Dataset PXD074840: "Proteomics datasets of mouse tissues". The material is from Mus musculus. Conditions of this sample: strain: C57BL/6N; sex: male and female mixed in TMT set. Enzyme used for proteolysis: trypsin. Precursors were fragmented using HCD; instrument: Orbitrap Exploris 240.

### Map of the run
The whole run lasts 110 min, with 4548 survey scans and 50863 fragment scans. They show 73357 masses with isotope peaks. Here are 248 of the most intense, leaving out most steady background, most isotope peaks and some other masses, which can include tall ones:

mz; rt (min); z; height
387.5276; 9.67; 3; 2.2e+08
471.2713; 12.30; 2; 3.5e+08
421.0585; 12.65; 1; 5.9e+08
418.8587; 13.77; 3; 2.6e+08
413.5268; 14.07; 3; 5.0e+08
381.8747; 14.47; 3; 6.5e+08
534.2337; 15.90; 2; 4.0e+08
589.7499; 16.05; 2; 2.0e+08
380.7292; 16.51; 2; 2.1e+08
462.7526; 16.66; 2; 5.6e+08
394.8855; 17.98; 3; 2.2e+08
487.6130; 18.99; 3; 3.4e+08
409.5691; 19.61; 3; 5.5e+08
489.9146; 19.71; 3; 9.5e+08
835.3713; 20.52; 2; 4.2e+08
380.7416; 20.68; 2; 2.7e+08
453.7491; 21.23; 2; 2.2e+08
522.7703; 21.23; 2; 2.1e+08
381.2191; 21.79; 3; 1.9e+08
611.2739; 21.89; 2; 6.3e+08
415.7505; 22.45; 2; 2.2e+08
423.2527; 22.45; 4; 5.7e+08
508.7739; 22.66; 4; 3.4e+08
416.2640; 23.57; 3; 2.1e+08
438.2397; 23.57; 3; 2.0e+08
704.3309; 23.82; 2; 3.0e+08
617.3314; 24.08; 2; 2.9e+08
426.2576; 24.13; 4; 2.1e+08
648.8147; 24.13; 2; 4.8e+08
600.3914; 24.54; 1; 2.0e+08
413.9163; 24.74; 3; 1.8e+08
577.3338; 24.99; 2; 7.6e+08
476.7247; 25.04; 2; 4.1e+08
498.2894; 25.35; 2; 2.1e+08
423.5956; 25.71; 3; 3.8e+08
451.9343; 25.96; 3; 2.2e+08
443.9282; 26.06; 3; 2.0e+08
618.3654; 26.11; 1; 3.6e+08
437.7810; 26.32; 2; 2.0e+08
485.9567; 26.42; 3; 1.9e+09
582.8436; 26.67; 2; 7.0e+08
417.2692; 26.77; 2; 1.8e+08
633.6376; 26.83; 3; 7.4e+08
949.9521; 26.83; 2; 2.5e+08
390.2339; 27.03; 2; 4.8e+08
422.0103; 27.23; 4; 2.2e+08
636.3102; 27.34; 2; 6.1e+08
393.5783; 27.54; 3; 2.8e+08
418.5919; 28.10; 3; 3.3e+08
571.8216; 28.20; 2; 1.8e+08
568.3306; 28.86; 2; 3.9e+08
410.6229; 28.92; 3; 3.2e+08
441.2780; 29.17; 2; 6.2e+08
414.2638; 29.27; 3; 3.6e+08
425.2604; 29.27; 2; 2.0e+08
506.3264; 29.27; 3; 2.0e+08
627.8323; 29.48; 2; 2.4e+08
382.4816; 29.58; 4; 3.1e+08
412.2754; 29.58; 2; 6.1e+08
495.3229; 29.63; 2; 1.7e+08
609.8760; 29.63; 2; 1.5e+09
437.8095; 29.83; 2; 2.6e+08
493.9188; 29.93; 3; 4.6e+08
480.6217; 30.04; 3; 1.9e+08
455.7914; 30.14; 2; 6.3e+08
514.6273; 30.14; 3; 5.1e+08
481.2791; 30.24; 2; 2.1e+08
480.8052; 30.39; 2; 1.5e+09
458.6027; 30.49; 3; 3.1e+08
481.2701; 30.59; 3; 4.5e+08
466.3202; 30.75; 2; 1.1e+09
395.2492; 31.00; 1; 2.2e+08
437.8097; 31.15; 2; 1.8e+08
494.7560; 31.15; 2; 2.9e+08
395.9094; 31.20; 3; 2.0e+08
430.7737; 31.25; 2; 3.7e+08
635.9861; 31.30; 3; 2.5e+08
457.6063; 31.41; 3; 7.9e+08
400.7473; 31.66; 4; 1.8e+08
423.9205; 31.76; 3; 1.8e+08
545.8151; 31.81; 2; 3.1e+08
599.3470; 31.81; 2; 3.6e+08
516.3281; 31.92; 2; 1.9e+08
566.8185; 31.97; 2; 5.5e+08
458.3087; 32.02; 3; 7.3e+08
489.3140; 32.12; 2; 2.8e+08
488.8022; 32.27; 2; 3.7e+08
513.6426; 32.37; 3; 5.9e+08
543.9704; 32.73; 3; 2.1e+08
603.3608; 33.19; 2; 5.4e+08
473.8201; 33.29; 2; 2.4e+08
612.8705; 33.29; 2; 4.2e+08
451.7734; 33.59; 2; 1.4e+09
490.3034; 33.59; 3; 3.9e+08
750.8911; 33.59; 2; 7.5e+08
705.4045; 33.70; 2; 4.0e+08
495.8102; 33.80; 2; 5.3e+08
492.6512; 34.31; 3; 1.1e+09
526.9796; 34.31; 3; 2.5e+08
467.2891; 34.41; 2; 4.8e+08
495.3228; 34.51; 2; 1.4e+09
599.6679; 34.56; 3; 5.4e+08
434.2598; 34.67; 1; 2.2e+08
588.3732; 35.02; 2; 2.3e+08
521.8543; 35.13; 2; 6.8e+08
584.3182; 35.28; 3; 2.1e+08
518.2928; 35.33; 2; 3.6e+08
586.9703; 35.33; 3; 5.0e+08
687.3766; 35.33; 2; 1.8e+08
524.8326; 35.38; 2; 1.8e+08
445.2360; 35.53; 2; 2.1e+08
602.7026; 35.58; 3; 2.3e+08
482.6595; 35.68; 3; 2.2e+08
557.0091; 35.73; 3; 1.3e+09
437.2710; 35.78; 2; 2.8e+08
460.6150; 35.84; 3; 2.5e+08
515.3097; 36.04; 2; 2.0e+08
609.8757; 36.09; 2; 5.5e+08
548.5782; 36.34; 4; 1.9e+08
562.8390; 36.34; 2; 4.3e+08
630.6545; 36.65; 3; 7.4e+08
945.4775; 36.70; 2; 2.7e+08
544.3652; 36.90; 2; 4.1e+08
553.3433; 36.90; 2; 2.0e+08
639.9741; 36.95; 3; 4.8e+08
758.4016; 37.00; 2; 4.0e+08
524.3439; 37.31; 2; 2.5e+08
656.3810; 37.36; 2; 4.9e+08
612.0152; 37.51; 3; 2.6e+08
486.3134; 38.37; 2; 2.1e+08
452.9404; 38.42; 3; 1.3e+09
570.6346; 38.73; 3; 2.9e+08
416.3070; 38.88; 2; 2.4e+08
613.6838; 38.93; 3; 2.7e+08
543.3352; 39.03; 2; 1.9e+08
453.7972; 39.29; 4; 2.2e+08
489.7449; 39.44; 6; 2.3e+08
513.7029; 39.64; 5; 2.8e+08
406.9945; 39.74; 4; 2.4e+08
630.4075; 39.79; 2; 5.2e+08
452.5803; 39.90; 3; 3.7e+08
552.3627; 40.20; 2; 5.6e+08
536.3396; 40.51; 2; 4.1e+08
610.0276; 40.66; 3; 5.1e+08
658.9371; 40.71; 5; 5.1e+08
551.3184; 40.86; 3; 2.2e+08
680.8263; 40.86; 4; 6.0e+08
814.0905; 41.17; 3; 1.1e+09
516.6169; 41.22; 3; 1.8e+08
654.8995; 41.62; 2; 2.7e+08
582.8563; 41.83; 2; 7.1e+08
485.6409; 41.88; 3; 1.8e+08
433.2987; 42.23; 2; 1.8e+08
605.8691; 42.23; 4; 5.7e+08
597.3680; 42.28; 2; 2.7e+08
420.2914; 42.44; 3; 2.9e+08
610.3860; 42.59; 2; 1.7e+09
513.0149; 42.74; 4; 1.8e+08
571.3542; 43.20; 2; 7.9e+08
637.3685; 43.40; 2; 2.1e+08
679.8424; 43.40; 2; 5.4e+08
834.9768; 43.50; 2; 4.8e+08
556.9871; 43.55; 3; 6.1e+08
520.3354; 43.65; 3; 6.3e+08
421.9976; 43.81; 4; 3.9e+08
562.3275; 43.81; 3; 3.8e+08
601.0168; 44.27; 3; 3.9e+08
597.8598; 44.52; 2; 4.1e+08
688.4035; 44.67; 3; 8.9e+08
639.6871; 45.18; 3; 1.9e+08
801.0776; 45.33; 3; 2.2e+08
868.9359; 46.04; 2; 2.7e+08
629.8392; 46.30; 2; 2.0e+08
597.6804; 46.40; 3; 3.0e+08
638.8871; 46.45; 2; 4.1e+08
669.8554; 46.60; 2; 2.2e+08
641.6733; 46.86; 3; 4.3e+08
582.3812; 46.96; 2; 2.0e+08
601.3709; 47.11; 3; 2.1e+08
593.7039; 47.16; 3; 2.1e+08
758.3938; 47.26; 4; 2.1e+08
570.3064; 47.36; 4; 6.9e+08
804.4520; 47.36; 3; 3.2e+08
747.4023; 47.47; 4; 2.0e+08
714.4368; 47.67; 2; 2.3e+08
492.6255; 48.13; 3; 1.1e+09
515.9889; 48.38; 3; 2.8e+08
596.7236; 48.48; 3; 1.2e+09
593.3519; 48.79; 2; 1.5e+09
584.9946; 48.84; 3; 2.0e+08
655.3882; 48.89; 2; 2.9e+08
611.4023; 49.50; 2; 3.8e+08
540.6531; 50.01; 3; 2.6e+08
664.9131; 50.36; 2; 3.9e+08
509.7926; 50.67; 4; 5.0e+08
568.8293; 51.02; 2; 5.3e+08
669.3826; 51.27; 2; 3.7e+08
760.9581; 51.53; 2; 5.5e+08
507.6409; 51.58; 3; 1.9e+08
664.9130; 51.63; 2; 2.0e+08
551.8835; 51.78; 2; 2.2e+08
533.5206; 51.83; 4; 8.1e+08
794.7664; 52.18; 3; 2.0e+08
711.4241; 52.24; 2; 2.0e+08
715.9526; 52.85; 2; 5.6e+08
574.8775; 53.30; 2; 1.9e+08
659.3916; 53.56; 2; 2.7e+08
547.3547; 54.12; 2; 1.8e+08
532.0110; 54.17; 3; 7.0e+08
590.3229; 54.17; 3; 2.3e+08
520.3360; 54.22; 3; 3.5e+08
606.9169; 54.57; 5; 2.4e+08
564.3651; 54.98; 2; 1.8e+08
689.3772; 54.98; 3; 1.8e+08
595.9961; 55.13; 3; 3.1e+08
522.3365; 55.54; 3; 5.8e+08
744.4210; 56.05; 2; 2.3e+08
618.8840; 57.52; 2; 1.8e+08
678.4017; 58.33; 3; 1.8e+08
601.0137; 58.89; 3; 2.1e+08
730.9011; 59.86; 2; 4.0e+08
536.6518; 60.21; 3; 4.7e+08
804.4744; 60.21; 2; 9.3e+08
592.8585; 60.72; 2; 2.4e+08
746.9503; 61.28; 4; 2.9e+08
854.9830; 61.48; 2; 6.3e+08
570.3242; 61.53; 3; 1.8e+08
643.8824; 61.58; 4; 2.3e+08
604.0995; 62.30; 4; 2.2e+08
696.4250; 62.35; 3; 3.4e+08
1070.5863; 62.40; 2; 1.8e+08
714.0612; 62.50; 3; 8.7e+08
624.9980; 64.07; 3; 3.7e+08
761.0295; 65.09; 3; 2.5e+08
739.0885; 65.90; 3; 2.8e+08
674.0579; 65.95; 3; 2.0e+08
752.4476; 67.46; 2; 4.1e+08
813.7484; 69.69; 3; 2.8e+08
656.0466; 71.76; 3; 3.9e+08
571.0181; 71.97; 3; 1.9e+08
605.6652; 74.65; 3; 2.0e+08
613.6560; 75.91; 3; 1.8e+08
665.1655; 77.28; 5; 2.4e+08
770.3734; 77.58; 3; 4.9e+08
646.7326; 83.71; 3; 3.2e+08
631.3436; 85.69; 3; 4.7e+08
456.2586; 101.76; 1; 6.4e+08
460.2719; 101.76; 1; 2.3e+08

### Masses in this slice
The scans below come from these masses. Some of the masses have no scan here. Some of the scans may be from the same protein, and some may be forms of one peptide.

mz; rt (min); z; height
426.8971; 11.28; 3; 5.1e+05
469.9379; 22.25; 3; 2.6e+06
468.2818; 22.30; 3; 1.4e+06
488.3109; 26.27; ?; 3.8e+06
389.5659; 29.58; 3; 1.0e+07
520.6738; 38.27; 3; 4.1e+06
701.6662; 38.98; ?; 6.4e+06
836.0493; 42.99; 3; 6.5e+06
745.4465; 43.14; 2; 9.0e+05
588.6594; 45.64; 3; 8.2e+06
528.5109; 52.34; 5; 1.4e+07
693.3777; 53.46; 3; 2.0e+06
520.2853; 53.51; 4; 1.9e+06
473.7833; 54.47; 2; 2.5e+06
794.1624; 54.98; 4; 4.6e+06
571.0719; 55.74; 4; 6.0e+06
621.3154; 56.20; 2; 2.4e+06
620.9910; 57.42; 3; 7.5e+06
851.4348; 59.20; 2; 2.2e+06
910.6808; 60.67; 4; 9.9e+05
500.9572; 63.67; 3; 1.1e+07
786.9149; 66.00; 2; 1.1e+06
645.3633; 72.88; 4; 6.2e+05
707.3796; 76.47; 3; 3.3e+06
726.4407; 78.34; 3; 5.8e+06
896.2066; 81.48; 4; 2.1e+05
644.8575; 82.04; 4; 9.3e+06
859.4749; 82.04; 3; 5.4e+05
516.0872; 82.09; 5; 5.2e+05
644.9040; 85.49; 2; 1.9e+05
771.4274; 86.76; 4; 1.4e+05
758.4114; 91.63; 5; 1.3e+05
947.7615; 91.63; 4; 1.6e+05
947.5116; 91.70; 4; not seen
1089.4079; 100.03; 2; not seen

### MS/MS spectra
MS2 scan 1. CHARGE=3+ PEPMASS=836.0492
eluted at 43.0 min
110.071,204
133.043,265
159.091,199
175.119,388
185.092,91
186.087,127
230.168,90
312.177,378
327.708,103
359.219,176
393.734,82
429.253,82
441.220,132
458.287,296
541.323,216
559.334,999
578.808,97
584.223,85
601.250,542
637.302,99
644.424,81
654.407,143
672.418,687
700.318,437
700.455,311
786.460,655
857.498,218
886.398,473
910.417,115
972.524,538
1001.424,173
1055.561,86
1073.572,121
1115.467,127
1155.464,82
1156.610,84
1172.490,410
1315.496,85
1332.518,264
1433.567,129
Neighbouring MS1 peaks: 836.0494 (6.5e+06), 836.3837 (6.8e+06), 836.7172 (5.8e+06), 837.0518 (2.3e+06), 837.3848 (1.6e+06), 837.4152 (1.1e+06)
Top hit: (+229.16)-EVTINADTTC(+57.02)GNDWVC(+57.02)EHR [0.99]
Ions assigned:
imm. H 110.071
imm. C(cam) 133.043
imm. W 159.091
y1 175.119
int(NA) 186.087
intact tag 230.168
y2 312.177
y3 441.220
b3-H2O 541.323
b3 559.334
y4-NH3 584.223
y4 601.250
b4-H2O 654.407
b4 672.418
y5 700.318
b5 786.460
b6 857.498
y6 886.398
b7 972.524
y7 1001.424
b8-H2O 1055.561
b8 1073.572
y8 1115.467
y9-NH3 1155.464
b9-H2O 1156.610
y9 1172.490
y10-NH3 1315.496
y10 1332.518
y11 1433.567

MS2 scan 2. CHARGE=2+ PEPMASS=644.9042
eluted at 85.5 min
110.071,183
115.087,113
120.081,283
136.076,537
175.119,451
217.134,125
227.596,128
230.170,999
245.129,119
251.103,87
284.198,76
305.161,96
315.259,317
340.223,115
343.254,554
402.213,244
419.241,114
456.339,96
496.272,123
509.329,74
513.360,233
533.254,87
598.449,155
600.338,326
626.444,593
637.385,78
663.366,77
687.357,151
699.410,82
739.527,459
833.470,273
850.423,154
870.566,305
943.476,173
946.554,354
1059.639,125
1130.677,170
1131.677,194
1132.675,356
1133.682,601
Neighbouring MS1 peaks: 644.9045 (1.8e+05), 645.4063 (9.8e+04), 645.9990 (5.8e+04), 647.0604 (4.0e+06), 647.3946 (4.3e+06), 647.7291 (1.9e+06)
Top hit: (+229.16)-LLGLLMPFR [0.99]
Ions assigned:
imm. F 120.081
y1 175.119
int(PF-CO) 217.134
intact tag 230.170
int(PF) 245.129
int(LGL) 284.198
y2-NH3 305.161
a1 315.259
b1 343.254
y3-NH3 402.213
y3 419.241
b2 456.339
b3 513.360
y4-NH3 533.254
a4 598.449
b4 626.444
y5 663.366
b5 739.527
y7 833.470
b6 870.566
y8 946.554

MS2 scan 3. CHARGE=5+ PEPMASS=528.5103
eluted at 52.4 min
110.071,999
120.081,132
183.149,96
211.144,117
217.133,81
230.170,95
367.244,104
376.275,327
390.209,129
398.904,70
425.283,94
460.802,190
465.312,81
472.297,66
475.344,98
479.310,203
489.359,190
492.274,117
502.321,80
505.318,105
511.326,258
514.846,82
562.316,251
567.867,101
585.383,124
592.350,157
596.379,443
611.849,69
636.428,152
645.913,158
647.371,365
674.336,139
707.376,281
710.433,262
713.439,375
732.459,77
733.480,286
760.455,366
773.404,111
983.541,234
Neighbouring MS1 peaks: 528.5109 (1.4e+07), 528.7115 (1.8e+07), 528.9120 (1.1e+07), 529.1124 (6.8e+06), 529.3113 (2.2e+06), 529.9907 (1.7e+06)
Top hit: (+229.16)-K(+229.16)YVATLGVEVHPLVFHTNR [0.99]
Ions assigned:
imm. H 110.071
imm. F 120.081
int(PL-CO) 183.149
int(PL) 211.144
intact tag 230.170
y3 390.209
b3++ 425.283
b4++ 460.802
y8++ 492.274
b5-H2O++ 502.321
b5++ 511.326
b6++ 567.867
b7++ 596.379
b8++ 645.913
y5 674.336
b9++ 710.433
y6 773.404
y8 983.541
Probable co-eluting peptide: (+229.16)-ELLQHPFLK(+229.16), 3+, precursor 528.33. Ions: y1 376.275, b2 472.297, y2 489.359, b3 585.383, y3 636.428, b4 713.439, y4 733.480

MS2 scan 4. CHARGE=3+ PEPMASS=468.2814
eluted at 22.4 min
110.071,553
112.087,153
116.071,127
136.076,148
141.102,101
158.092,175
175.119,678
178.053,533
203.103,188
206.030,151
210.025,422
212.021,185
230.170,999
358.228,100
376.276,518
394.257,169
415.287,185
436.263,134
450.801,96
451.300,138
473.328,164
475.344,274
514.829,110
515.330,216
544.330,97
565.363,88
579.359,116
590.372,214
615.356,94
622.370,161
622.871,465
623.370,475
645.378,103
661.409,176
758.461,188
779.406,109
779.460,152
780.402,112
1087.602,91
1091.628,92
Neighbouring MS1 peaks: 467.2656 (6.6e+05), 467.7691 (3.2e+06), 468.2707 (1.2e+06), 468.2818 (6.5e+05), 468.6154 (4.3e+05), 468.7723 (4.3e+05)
Top hit: TEGK(+229.16)PADVK(+229.16) [0.99]
Ions assigned:
a2 203.103
intact tag 230.170
y1 376.276
y2 475.344
y3 590.372
b4 645.378
y4 661.409
y5 758.461

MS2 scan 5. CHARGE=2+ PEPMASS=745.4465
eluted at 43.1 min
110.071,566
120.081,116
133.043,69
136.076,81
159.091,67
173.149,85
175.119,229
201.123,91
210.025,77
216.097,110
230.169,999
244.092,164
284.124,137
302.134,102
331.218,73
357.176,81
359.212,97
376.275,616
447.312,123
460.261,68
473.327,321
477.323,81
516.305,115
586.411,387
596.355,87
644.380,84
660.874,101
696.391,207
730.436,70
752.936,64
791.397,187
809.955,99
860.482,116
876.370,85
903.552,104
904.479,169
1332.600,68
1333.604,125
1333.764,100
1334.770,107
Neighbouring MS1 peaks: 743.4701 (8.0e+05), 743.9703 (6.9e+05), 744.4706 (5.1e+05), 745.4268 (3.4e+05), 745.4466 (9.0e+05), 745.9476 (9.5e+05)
Top hit: (+229.16)-ETETTLPIK(+229.16) [0.99]
Ions assigned:
intact tag 230.169
a1 331.218
b1 359.212
y1 376.275
b2 460.261
y3 586.411
b5 791.397
b6 904.479

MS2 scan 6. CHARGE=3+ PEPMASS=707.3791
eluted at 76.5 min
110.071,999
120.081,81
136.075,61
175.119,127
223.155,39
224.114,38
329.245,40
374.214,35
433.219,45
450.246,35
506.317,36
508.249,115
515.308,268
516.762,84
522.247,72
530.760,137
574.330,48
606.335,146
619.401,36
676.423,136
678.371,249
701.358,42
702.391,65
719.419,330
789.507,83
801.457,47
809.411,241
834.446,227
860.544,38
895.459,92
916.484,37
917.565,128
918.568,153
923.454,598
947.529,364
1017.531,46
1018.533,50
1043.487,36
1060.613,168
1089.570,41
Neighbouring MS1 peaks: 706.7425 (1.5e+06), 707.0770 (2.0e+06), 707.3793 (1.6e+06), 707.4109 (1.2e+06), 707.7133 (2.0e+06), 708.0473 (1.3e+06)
Top hit: (+229.16)-VADYMNHLIDIGVAGFR [0.99]
Ions assigned:
imm. H 110.071
imm. F 120.081
imm. Y 136.075
y1 175.119
b1 329.245
y4-NH3 433.219
y4 450.246
b3 515.308
b7-NH3++ 522.247
b7++ 530.760
y6 606.335
b4 678.371
b10++ 701.358
y7-NH3 702.391
y7 719.419
b5 809.411
y8 834.446
a6 895.459
b6 923.454
y9 947.529
b7-NH3 1043.487
y10 1060.613
Probable co-eluting peptide: (+229.16)-LYIGLAGLATDVQTVAQR, 3+, precursor 706.74. Ions: y3 374.214, b2 506.317, y5 574.330, b3 619.401, b4 676.423, b5 789.507, y7 801.457, b6 860.544, y8 916.484, b7 917.565, y9 1017.531

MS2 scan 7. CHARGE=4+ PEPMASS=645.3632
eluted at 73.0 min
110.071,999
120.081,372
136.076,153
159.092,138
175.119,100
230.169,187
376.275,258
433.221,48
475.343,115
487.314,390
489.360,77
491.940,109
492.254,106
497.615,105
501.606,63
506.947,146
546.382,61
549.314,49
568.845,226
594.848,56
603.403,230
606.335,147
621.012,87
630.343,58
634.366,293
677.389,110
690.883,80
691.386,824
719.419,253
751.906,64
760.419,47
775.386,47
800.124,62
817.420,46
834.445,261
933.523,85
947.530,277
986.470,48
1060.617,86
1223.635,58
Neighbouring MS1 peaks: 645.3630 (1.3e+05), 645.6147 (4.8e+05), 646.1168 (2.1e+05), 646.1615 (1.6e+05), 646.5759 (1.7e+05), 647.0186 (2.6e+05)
Against scan 6, this peptide measures about 458.31 Da heavier. Recurring here: scan 6's y1, y6, y7, y8, y9 and y10.
Top hit: (+229.16)-TK(+229.16)VADYMNHLIDIGVAGFR [0.99]
Ions assigned:
imm. H 110.071
imm. F 120.081
imm. Y 136.076
y1 175.119
intact tag 230.169
y4-NH3 433.221
b5++ 487.314
b9+++ 506.947
y5 549.314
b6++ 568.845
y6 606.335
b7++ 634.366
b14+++ 677.389
b8++ 691.386
y7 719.419
y8-NH3 817.420
y8 834.445
y9 947.530
y10 1060.617

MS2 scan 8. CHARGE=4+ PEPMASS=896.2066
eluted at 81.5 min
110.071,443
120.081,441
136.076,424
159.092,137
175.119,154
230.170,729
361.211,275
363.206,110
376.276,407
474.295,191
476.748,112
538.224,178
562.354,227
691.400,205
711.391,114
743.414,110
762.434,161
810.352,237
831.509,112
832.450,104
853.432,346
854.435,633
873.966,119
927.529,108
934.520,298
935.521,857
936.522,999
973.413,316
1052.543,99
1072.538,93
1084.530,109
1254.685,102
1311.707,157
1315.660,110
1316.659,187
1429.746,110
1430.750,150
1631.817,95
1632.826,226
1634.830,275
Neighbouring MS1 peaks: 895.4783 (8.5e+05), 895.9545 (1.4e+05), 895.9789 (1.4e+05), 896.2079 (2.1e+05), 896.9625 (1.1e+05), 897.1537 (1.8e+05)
Top hit: (+229.16)-MTC(+57.02)MGYPGTTLDK(+229.16)VELDAETFAEWK(+229.16) selected as M+1 [0.90]
Ions assigned:
imm. F 120.081
imm. Y 136.076
imm. W 159.092
intact tag 230.170
b1 361.211
y1 376.276
y2 562.354
y3 691.400
y4 762.434
b5 810.352
b6 973.413

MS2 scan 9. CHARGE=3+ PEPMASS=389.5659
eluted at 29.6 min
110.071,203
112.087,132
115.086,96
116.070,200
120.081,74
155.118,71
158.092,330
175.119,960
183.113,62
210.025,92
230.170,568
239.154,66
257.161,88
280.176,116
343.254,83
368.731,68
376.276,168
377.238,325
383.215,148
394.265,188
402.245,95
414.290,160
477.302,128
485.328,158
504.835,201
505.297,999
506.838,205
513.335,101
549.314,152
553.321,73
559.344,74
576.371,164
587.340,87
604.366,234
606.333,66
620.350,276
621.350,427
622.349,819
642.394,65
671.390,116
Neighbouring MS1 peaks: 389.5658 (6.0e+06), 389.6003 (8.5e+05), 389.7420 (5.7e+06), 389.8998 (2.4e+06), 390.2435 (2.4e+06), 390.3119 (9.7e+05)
Top hit: (+229.16)-LAAEGLAHR [0.99]
Ions assigned:
imm. H 110.071
imm. R-NH3 112.087
y1-NH3 158.092
y1 175.119
intact tag 230.170
b1 343.254
y3 383.215
b2 414.290
b3 485.328
y5 553.321
b5 671.390

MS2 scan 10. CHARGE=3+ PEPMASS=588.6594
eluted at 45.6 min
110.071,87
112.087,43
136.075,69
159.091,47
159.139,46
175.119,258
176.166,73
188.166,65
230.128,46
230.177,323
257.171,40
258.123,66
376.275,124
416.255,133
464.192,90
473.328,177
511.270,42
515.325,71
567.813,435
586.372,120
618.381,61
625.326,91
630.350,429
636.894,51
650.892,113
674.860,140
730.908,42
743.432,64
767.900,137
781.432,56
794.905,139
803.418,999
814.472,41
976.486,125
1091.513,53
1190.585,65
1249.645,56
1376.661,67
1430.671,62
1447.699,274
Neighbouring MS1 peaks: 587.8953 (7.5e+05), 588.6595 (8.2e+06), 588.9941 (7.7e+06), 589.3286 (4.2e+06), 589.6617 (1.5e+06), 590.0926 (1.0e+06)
Top hit: (+229.16)-WVDIAK(+229.16)EC(+57.02)ER [0.90]
Ions assigned:
imm. R-NH3 112.087
imm. W 159.091
y1 175.119
b1 416.255
y3 464.192
y6++ 511.270
b2 515.325
y7++ 567.813
b6++ 586.372
y8++ 625.326
b3 630.350
b7++ 650.892
y9++ 674.860
b8++ 730.908
b4 743.432
b5 814.472
y8 1249.645

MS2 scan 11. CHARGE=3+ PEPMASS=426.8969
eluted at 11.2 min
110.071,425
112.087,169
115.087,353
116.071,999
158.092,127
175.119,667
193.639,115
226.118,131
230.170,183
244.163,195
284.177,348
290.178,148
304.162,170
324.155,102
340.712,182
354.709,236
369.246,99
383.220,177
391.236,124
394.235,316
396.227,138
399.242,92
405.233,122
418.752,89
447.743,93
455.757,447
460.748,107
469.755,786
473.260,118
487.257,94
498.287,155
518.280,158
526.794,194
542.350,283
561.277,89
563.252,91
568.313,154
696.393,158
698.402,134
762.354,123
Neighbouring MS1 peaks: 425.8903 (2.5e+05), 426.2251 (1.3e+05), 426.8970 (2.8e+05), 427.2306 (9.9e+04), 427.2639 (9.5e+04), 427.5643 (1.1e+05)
Top hit: (+229.16)-RQGHTEPQP [0.99]
Ions assigned:
imm. H 110.071
imm. R-NH3 112.087
y1 116.071
b1++ 193.639
y2-H2O 226.118
intact tag 230.170
y3-NH3 324.155
b4++ 354.709
b5-H2O++ 396.227
b5++ 405.233
b6-H2O++ 460.748
b6++ 469.755
b7++ 518.280

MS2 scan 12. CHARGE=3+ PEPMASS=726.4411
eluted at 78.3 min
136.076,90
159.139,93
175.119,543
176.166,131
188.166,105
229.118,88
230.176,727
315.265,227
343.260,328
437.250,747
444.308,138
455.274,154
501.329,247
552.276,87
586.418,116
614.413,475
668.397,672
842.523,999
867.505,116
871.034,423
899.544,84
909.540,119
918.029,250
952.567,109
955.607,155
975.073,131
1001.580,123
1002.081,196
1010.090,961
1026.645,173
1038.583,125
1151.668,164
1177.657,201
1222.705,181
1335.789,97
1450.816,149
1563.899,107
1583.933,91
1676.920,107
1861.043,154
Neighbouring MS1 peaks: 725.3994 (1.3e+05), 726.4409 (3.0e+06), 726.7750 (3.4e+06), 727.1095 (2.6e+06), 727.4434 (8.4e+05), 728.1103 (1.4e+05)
Top hit: (+229.16)-LTGLLDLALEK(+229.16)DYVR [0.90]
Ions assigned:
imm. Y 136.076
y1 175.119
int(LD) 229.118
a1 315.265
b1 343.260
y3 437.250
b2 444.308
y5++ 455.274
b3 501.329
y4 552.276
a4 586.418
b4 614.413
y9++ 668.397
b6 842.523
y13++ 867.505
b12++ 871.034
y5 909.540
y14++ 918.029
b13++ 952.567
b7 955.607
b8 1026.645
y6 1038.583
y7 1151.668
y8 1222.705
y9 1335.789
y10 1450.816
y11 1563.899

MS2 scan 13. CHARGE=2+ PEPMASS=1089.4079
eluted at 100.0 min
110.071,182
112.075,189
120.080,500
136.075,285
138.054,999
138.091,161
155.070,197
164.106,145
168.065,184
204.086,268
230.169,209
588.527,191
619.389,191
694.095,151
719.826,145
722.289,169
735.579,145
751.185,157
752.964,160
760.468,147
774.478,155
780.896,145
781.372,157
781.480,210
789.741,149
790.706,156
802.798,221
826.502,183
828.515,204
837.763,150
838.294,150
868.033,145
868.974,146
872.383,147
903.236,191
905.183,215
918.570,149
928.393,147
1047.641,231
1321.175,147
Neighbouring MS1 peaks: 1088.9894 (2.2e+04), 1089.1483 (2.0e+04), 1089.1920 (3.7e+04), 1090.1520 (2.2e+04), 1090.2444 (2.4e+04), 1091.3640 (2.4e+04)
Top hit: unknown

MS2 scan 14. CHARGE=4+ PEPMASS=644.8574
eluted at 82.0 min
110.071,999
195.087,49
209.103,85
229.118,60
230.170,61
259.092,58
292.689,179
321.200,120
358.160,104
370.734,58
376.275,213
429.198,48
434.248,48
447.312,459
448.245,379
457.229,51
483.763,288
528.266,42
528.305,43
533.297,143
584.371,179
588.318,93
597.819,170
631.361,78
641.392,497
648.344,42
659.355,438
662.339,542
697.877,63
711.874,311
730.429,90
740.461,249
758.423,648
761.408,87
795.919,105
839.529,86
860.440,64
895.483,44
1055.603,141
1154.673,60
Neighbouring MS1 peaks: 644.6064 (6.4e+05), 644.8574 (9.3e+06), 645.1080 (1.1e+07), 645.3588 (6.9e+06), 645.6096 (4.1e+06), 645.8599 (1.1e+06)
Top hit: (+229.16)-ATEGAVHAVEEVVSEVVGHAK(+229.16) [0.99]
Ions assigned:
imm. H 110.071
int(GH) 195.087
int(HA) 209.103
int(VE) 229.118
intact tag 230.170
int(EE) 259.092
y3++ 292.689
y4++ 321.200
int(VEE) 358.160
y5++ 370.734
y1 376.275
int(AVEE) 429.198
y2 447.312
b7++ 448.245
int(VEEV) 457.229
b8++ 483.763
y8++ 528.305
b9++ 533.297
y3 584.371
b4 588.318
b10++ 597.819
a5 631.361
y4 641.392
b5 659.355
b11++ 662.339
b12++ 711.874
a6 730.429
y5 740.461
b6 758.423
b13++ 761.408
b14-H2O++ 795.919
y6 839.529
b15-H2O++ 860.440
b7 895.483
y8 1055.603
y9 1154.673

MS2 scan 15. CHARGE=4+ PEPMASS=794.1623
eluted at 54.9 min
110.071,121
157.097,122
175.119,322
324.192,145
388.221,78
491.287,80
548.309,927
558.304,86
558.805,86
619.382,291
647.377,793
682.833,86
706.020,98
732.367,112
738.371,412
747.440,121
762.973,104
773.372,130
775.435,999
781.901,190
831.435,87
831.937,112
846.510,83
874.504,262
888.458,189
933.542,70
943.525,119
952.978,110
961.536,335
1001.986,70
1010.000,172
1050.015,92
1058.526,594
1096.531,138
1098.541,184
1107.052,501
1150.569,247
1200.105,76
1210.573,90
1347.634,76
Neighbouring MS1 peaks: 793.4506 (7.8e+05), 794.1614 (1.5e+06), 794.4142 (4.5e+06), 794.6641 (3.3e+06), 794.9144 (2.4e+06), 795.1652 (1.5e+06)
Top hit: (+229.16)-GFGGVQVSPPNENVVVHNPSRPWWER [0.99]
Ions assigned:
imm. H 110.071
int(GV) 157.097
y1 175.119
b5 647.377
y10++ 682.833
y17+++ 706.020
y11++ 732.367
y18+++ 738.371
y5 773.372
b6 775.435
y12++ 781.901
y13++ 831.435
y13++ isotope 831.937
b7 874.504
y14++ 888.458
b8-H2O 943.525
y15++ 952.978
b8 961.536
y16++ 1010.000
y17-NH3++ 1050.015
y17++ 1058.526
y8-NH3 1096.531
y18-NH3++ 1098.541
y18++ 1107.052
y19++ 1150.569
y20++ 1200.105
y9-NH3 1210.573
y10-NH3 1347.634

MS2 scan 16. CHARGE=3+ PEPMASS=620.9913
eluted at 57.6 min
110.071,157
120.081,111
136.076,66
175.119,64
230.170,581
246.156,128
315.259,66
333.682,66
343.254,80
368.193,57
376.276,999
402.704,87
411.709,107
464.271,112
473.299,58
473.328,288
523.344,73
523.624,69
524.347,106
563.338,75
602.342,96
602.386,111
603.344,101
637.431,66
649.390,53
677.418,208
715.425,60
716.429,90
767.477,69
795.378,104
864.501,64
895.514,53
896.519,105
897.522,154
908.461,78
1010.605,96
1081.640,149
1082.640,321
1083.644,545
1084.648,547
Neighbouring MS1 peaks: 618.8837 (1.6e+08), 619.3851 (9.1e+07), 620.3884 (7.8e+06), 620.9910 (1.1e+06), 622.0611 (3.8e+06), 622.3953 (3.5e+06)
Top hit: (+229.16)-GHGAGGSSILTFWDAR [0.90]
Ions assigned:
imm. H 110.071
imm. F 120.081
y1 175.119
intact tag 230.170
y2 246.156
b6++ 333.682
b7-H2O++ 368.193
b8-H2O++ 411.709
y6 795.378
y7 908.461

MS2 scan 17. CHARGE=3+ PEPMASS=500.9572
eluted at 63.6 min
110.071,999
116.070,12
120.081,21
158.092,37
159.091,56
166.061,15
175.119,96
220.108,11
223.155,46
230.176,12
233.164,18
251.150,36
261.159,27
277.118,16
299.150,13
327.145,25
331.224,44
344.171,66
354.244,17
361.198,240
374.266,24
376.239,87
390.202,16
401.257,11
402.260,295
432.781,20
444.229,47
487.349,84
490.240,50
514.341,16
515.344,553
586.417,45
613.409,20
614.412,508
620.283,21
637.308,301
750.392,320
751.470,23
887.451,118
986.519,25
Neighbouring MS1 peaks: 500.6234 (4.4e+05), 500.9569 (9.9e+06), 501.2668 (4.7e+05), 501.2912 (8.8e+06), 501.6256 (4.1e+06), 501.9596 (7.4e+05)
Top hit: (+229.16)-TAIVHLFEWR [0.99]
Ions assigned:
imm. H 110.071
imm. F 120.081
y1-NH3 158.092
imm. W 159.091
y1 175.119
int(HL-CO) 223.155
int(LF-CO) 233.164
int(HL) 251.150
int(LF) 261.159
int(FE) 277.118
y2-NH3 344.171
y2 361.198
b5++ 376.239
int(LFE) 390.202
b6++ 432.781
y6++ 444.229
y3 490.240
b3 515.344
b4 614.412
y4-NH3 620.283
y4 637.308
y5 750.392
b5 751.470
y6 887.451
y7 986.519

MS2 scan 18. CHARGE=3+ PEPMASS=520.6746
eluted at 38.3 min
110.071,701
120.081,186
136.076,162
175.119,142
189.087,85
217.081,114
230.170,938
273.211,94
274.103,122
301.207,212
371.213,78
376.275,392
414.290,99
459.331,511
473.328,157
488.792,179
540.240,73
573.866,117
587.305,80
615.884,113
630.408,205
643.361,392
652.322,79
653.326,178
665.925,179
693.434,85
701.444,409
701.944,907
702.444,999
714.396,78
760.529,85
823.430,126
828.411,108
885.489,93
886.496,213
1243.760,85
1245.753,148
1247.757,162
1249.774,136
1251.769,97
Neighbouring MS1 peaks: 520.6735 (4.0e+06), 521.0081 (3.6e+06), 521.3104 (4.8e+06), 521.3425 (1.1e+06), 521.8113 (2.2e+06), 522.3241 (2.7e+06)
Top hit: (+229.16)-AINDALK(+229.16)K(+229.16) [0.99]
Ions assigned:
intact tag 230.170
a1 273.211
b1 301.207
y1 376.275
b2 414.290
y4++ 459.331
y6++ 573.866
y7++ 630.408
b4 643.361
b5 714.396

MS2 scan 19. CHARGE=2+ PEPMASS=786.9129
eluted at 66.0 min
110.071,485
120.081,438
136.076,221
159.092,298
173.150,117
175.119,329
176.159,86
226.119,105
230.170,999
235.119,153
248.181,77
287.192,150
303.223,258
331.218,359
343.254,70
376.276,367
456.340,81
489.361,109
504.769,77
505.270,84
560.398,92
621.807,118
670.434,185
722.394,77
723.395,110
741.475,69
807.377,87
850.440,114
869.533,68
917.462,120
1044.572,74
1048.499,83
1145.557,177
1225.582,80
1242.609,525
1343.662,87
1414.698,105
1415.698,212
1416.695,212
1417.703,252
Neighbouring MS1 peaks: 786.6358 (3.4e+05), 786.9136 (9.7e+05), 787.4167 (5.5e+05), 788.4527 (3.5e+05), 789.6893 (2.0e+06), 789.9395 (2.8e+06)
Top hit: (+229.16)-TPPMGWLAWER [0.99]
Ions assigned:
imm. W 159.092
y1 175.119
intact tag 230.170
a1 303.223
b1 331.218
y10++ 621.807
y7 917.462
y8 1048.499
y9 1145.557
y10-NH3 1225.582
y10 1242.609

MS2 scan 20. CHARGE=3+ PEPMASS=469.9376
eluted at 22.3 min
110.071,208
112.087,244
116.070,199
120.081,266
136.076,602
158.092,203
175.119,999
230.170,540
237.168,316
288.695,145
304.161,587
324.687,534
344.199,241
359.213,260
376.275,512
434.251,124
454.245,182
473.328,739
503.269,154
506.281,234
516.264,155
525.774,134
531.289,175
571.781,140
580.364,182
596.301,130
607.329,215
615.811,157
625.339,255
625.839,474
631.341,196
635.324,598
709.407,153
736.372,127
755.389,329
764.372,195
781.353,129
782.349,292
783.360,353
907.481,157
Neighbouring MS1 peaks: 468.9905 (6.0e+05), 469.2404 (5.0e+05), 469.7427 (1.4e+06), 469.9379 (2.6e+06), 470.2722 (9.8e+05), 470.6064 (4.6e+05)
Top hit: (+229.16)-ERAEGYPK(+229.16) [0.90]
Ions assigned:
imm. R-NH3 112.087
imm. Y 136.076
intact tag 230.170
y2++ 237.168
b1 359.213
y1 376.275
y2 473.328
b5-NH3 755.389

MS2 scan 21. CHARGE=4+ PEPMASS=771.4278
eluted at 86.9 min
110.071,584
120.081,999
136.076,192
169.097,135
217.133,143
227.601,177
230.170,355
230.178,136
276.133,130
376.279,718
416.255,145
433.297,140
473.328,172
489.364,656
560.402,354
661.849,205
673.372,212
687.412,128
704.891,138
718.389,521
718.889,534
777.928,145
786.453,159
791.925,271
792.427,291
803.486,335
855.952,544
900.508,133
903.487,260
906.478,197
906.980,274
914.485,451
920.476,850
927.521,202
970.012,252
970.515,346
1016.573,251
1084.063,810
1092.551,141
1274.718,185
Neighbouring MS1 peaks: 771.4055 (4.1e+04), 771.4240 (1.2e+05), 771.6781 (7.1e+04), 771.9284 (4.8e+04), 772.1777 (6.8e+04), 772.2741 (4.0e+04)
Top hit: (+229.16)-WFSQGSRPFIFQEVIDLGGEAIK(+229.16) [0.99]
Ions assigned:
imm. F 120.081
intact tag 230.170
int(FQ) 276.133
y1 376.279
b1 416.255
y2 489.364
y3 560.402
b9++ 661.849
b10++ 718.389
b10++ isotope 718.889
y6-NH3 786.453
b11++ 791.925
b11++ isotope 792.427
y6 803.486
b12++ 855.952
b13++ 920.476
b14++ 970.012
b14++ isotope 970.515
b16++ 1084.063

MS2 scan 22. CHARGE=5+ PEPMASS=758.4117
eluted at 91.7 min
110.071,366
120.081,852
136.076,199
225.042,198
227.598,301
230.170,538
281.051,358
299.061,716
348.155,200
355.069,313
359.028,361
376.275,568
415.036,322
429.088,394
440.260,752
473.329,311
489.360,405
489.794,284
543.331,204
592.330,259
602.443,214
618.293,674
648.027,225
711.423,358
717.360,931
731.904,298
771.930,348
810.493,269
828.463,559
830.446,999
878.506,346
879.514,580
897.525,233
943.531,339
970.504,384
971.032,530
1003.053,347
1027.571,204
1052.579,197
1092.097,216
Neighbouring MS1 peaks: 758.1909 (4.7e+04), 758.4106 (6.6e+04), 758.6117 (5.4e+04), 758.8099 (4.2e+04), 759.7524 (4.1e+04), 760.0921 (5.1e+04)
Top hit: (+229.16)-ESGDVLLSGADIFAELGEVISGAK(+229.16)PAHC(+57.02)EK(+229.16) selected as M+1 [0.90]
Ions assigned:
imm. H 110.071
imm. F 120.081
intact tag 230.170
int(FAE) 348.155
y1 376.275
b4 618.293
b5 717.360
y10++ 771.930
y11++ 828.463
b6 830.446
b7 943.531
y6 970.504
y14++ 971.032
y15++ 1027.571
y16++ 1092.097

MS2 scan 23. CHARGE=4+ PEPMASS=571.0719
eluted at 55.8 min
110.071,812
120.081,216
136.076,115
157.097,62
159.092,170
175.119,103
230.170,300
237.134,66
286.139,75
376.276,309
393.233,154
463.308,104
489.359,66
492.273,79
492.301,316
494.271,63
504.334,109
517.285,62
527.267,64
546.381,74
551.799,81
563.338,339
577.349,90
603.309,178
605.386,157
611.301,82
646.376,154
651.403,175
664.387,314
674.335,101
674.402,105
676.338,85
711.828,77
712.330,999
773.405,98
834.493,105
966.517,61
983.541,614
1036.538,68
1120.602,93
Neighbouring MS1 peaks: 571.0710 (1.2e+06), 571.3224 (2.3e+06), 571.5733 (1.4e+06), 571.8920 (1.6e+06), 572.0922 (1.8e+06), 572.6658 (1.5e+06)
Compared with scan 3, this peptide measures about 357.26 Da lighter. The peaks in common include scan 3's y5, y6, y8 and y8++.
Top hit: (+229.16)-YVATLGVEVHPLVFHTNR [0.99]
Ions assigned:
imm. H 110.071
imm. F 120.081
imm. Y 136.076
int(GV) 157.097
y1 175.119
intact tag 230.170
int(VH) 237.134
int(GVE) 286.139
b1 393.233
y8++ 492.273
b2 492.301
y4 527.267
y9-H2O++ 551.799
b3 563.338
b4-H2O 646.376
b4 664.387
y5 674.335
y6 773.405
b6 834.493
y8-NH3 966.517
y8 983.541
y9 1120.602

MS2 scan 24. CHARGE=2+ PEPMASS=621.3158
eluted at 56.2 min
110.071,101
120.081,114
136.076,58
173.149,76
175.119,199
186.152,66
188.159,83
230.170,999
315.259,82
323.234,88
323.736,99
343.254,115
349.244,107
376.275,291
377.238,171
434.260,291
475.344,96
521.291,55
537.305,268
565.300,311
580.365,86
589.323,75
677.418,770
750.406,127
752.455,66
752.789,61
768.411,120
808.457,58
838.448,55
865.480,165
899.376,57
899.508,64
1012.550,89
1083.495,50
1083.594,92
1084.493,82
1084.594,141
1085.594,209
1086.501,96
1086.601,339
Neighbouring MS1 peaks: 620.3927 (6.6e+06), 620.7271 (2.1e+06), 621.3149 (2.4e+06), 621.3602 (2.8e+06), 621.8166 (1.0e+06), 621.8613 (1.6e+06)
Top hit: (+229.16)-LFMEMADR [0.90]
Ions assigned:
imm. F 120.081
y1 175.119
intact tag 230.170
a1 315.259
b1 343.254
b4 750.406
y7 899.376
Probable co-eluting peptide: (+229.16)-FGMPGFK(+229.16), 2+, precursor 621.36. Ions: y1 376.275, b2 434.260, b3 565.300, y3 580.365, y4 677.418, y5 808.457, y6 865.480

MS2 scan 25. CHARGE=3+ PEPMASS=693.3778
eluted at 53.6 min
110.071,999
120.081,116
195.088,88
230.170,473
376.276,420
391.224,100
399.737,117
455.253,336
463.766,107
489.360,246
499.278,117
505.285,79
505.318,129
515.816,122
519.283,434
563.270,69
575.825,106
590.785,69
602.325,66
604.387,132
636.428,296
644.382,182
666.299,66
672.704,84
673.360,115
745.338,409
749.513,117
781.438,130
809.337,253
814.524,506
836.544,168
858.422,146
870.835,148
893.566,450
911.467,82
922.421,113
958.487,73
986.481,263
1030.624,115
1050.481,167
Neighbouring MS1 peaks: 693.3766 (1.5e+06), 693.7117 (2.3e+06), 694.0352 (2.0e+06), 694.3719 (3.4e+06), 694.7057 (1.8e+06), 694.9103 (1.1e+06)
Top hit: (+229.16)-VTHTITDAVTHAAEGLGR [0.60]
Ions assigned:
imm. H 110.071
intact tag 230.170
b7++ 499.278
y6 602.325
y7 673.360
y9 911.467

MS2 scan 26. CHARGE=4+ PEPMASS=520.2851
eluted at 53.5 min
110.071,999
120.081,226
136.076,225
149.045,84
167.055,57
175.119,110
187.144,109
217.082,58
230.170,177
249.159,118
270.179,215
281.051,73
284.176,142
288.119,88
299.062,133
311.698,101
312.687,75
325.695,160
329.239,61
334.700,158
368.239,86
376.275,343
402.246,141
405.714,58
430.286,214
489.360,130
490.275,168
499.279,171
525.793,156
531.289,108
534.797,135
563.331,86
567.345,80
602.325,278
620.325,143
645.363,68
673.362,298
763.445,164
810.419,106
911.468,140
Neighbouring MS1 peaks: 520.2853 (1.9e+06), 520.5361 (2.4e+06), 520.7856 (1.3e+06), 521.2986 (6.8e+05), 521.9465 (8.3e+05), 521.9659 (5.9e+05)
Top hit: (+229.16)-VTHTITDAVTHAAEGLGR [0.99]
Ions assigned:
imm. H 110.071
y1 175.119
int(TD) 217.082
intact tag 230.170
b3++ 284.176
int(TDA) 288.119
b4-H2O++ 325.695
b1 329.239
b4++ 334.700
y4 402.246
y8++ 405.714
b2 430.286
b7-H2O++ 490.275
b7++ 499.279
b8-H2O++ 525.793
y5 531.289
b8++ 534.797
b3 567.345
y6 602.325
y7 673.362
y8 810.419
y9 911.468

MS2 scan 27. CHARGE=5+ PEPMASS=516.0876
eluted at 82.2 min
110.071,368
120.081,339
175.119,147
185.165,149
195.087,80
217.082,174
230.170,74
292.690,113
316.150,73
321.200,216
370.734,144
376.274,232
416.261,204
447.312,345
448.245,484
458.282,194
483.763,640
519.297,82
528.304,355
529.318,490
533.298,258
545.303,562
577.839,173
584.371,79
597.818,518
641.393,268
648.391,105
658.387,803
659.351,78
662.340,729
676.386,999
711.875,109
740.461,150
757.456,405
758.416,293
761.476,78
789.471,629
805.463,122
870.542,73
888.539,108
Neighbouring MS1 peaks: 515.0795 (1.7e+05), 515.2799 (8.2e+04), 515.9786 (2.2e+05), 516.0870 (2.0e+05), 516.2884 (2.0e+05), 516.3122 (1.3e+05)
Same neutral mass as scan 14, in a different charge state and at about the same time. Shared peaks include that scan's y2, y3, y3++, y4, y4++, y5, y5++ and y8++.
Top hit: (+229.16)-ATEGAVHAVEEVVSEVVGHAK(+229.16) [0.99]
Ions assigned:
imm. H 110.071
int(GH) 195.087
int(SE) 217.082
intact tag 230.170
y3++ 292.690
int(VSE) 316.150
y4++ 321.200
y5++ 370.734
y1 376.274
y2 447.312
b7++ 448.245
b8++ 483.763
y8-H2O++ 519.297
y8++ 528.304
b9++ 533.298
y9++ 577.839
y3 584.371
b10++ 597.818
y4 641.393
b5 659.351
b11++ 662.340
b12++ 711.875
y5 740.461
b6 758.416

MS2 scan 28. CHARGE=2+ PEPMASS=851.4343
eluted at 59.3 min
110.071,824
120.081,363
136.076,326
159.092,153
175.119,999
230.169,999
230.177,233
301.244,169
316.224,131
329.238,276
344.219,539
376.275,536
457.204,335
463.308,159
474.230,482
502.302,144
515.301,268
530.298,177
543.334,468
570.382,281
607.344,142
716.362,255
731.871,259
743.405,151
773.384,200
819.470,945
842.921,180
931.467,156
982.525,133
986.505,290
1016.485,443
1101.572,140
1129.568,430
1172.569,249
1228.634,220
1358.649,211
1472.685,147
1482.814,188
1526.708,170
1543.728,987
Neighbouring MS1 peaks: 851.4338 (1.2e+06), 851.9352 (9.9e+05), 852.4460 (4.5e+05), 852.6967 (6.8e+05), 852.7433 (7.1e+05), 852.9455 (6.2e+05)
Top hit: (+229.16)-NWGEGWGLVPSDR [0.99]
Ions assigned:
imm. W 159.092
y1 175.119
intact tag 230.169
a1 316.224
b1 344.219
y4-NH3 457.204
y4 474.230
a2 502.302
b2 530.298
b4 716.362
y7 743.405
b5 773.384
prec-NH3++ 842.921
y9 986.505
b7 1016.485
a8 1101.572
b8 1129.568
y11 1172.569
b9 1228.634
y12 1358.649

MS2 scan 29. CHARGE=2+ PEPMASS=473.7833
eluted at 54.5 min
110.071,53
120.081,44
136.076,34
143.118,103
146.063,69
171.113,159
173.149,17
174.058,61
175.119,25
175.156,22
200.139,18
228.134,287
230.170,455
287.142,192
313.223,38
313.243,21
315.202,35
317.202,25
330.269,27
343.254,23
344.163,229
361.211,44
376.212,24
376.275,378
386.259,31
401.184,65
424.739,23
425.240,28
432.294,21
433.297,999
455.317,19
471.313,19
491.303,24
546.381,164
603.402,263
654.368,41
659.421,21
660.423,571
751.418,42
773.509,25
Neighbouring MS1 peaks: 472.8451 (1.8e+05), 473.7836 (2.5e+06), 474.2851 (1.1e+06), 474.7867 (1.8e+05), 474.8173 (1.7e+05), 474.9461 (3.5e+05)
Top hit: (+42.01)-MLGGLGK(+229.16) [0.99]
Ions assigned:
int(LG-CO) 143.118
a1 146.063
int(LG) 171.113
b1 174.058
int(LGG) 228.134
intact tag 230.170
b2 287.142
b3 344.163
y1 376.275
b4 401.184
y2 433.297
y3 546.381
y4 603.402
y5 660.423
y6 773.509

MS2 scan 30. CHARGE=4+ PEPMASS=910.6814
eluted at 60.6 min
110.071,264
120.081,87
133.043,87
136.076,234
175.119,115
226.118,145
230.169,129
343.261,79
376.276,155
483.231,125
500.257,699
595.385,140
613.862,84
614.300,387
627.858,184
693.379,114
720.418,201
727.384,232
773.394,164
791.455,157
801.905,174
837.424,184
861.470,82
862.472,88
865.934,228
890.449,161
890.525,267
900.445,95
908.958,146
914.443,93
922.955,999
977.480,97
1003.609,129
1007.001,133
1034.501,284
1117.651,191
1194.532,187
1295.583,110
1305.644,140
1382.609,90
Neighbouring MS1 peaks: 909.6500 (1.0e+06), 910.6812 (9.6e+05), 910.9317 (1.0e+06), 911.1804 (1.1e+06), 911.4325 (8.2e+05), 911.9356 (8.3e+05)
Top hit: (+229.16)-IYVDAVINHMC(+57.02)GAGNPAGTSSTC(+57.02)GSYLNPNNR [0.99]
Ions assigned:
imm. H 110.071
imm. C(cam) 133.043
imm. Y 136.076
y1 175.119
int(PAG) 226.118
intact tag 230.169
b1 343.261
y4-NH3 483.231
y4 500.257
y5 614.300
b9++ 627.858
b10++ 693.379
b4 720.418
y6 727.384
b11++ 773.394
b5 791.455
b12++ 801.905
b13++ 837.424
b14++ 865.934
y7 890.449
b6 890.525
b15-NH3++ 914.443
b15++ 922.955
y8 977.480
b7 1003.609
b17++ 1007.001
y9 1034.501
b8 1117.651
y10 1194.532
y11 1295.583
y12 1382.609

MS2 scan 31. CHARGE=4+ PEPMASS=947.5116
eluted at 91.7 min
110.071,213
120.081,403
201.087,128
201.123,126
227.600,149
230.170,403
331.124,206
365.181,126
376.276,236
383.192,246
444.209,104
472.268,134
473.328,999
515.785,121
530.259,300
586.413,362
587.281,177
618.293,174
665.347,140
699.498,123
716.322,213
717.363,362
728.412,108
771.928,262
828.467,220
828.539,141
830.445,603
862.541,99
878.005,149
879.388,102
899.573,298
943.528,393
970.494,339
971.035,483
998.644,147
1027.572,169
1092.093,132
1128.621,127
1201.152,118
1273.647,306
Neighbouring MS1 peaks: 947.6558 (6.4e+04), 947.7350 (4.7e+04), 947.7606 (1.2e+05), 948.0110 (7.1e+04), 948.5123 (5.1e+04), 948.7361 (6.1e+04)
Top hit: (+229.16)-ESGDVLLSGADIFAELGEVISGAK(+229.16)PAHC(+57.02)EK(+229.16) [0.99]
Ions assigned:
imm. H 110.071
imm. F 120.081
int(AE) 201.087
int(LS) 201.123
intact tag 230.170
int(SGAD) 331.124
y1 376.276
b4 618.293
y3 665.347
b5 717.363
y9++ 728.412
y10++ 771.928
y11++ 828.467
b6 830.445
y12++ 878.005
b7 943.528
y6 970.494
y14++ 971.035
y15++ 1027.572
y16++ 1092.093
y18++ 1201.152
b11 1273.647

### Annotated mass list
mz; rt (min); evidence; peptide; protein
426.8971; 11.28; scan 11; (+229.16)-RQGHTEPQP; Acot7
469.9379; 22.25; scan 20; (+229.16)-ERAEGYPK(+229.16); Naga
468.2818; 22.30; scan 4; TEGK(+229.16)PADVK(+229.16); Map4
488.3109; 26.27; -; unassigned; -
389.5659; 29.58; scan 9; (+229.16)-LAAEGLAHR; Fam25a
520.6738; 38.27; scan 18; (+229.16)-AINDALK(+229.16)K(+229.16); Fam25a
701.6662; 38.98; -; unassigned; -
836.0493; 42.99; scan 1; (+229.16)-EVTINADTTC(+57.02)GNDWVC(+57.02)EHR; Amy2a5
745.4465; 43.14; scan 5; (+229.16)-ETETTLPIK(+229.16); Map4
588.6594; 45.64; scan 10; (+229.16)-WVDIAK(+229.16)EC(+57.02)ER; Amy2a5 (or a close relative)
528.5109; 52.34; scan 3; (+229.16)-K(+229.16)YVATLGVEVHPLVFHTNR; Ran
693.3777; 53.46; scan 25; (+229.16)-VTHTITDAVTHAAEGLGR (uncertain); Fam25a, if the peptide is right
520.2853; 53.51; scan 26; (+229.16)-VTHTITDAVTHAAEGLGR; Fam25a
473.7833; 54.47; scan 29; (+42.01)-MLGGLGK(+229.16); Fam25a
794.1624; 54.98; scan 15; (+229.16)-GFGGVQVSPPNENVVVHNPSRPWWER; Amy2a5
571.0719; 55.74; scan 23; (+229.16)-YVATLGVEVHPLVFHTNR; Ran
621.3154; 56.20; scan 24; (+229.16)-LFMEMADR; Naga
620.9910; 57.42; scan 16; (+229.16)-GHGAGGSSILTFWDAR; Amy2a5
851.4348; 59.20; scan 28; (+229.16)-NWGEGWGLVPSDR; Amy2a5
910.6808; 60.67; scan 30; (+229.16)-IYVDAVINHMC(+57.02)GAGNPAGTSSTC(+57.02)GSYLNPNNR; Amy2a5
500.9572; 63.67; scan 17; (+229.16)-TAIVHLFEWR; Amy2a5 (or a close relative)
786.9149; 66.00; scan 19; (+229.16)-TPPMGWLAWER; Naga
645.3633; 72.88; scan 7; (+229.16)-TK(+229.16)VADYMNHLIDIGVAGFR; Amy2a5 (or a close relative)
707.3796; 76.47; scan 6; (+229.16)-VADYMNHLIDIGVAGFR; Amy2a5 (or a close relative)
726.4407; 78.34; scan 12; (+229.16)-LTGLLDLALEK(+229.16)DYVR; Amy2a5
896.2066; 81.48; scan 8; (+229.16)-MTC(+57.02)MGYPGTTLDK(+229.16)VELDAETFAEWK(+229.16) selected as M+1; Naga
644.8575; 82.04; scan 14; (+229.16)-ATEGAVHAVEEVVSEVVGHAK(+229.16); Fam25a
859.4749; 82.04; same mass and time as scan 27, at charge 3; (+229.16)-ATEGAVHAVEEVVSEVVGHAK(+229.16); Fam25a
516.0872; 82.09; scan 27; (+229.16)-ATEGAVHAVEEVVSEVVGHAK(+229.16); Fam25a
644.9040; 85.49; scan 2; (+229.16)-LLGLLMPFR; Pdp1
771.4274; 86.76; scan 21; (+229.16)-WFSQGSRPFIFQEVIDLGGEAIK(+229.16); Amy2a5
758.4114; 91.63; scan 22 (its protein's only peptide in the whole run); (+229.16)-ESGDVLLSGADIFAELGEVISGAK(+229.16)PAHC(+57.02)EK(+229.16) selected as M+1; Crym (rests on one peptide)
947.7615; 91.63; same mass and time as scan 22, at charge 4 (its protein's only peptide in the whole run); (+229.16)-ESGDVLLSGADIFAELGEVISGAK(+229.16)PAHC(+57.02)EK(+229.16) selected as M+1; Crym (rests on one peptide)
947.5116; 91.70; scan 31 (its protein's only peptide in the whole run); (+229.16)-ESGDVLLSGADIFAELGEVISGAK(+229.16)PAHC(+57.02)EK(+229.16); Crym (rests on one peptide)
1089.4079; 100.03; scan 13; unassigned; -

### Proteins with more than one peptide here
- Scans 1, 6, 7, 10, 12, 15, 16, 17, 21, 28 and 30: 11 peptides of Pancreatic alpha-amylase 2a5 (Amy2a5, P00688). These scans cover residues 26-45, 51-76, 108-139, 174-207, 233-255, 291-303, 316-331 and 381-399 of its 508 residues. 4 of the peptides could also come from a close relative.
- Scans 3 and 23: 2 peptides of GTP-binding nuclear protein Ran (Ran, P62827). These scans cover residues 38-56 of its 216 residues.
- Scans 4 and 5: 2 peptides of Microtubule-associated protein 4 (Map4, P27546). These scans cover residues 348-356 and 812-820 of its 1125 residues.
- Scans 8, 19, 20 and 24: 4 peptides of Alpha-N-acetylgalactosaminidase (Naga, Q9QWR8). These scans cover residues 25-35, 54-61, 125-149 and 164-171 of its 415 residues.
- Scans 9, 14, 18, 26, 27 and 29: 5 peptides of Protein FAM25A (Fam25a, Q8CF02). These scans cover residues 1-16, 20-40, 46-53 and 69-86 of its 89 residues. Scan 25 may belong here too.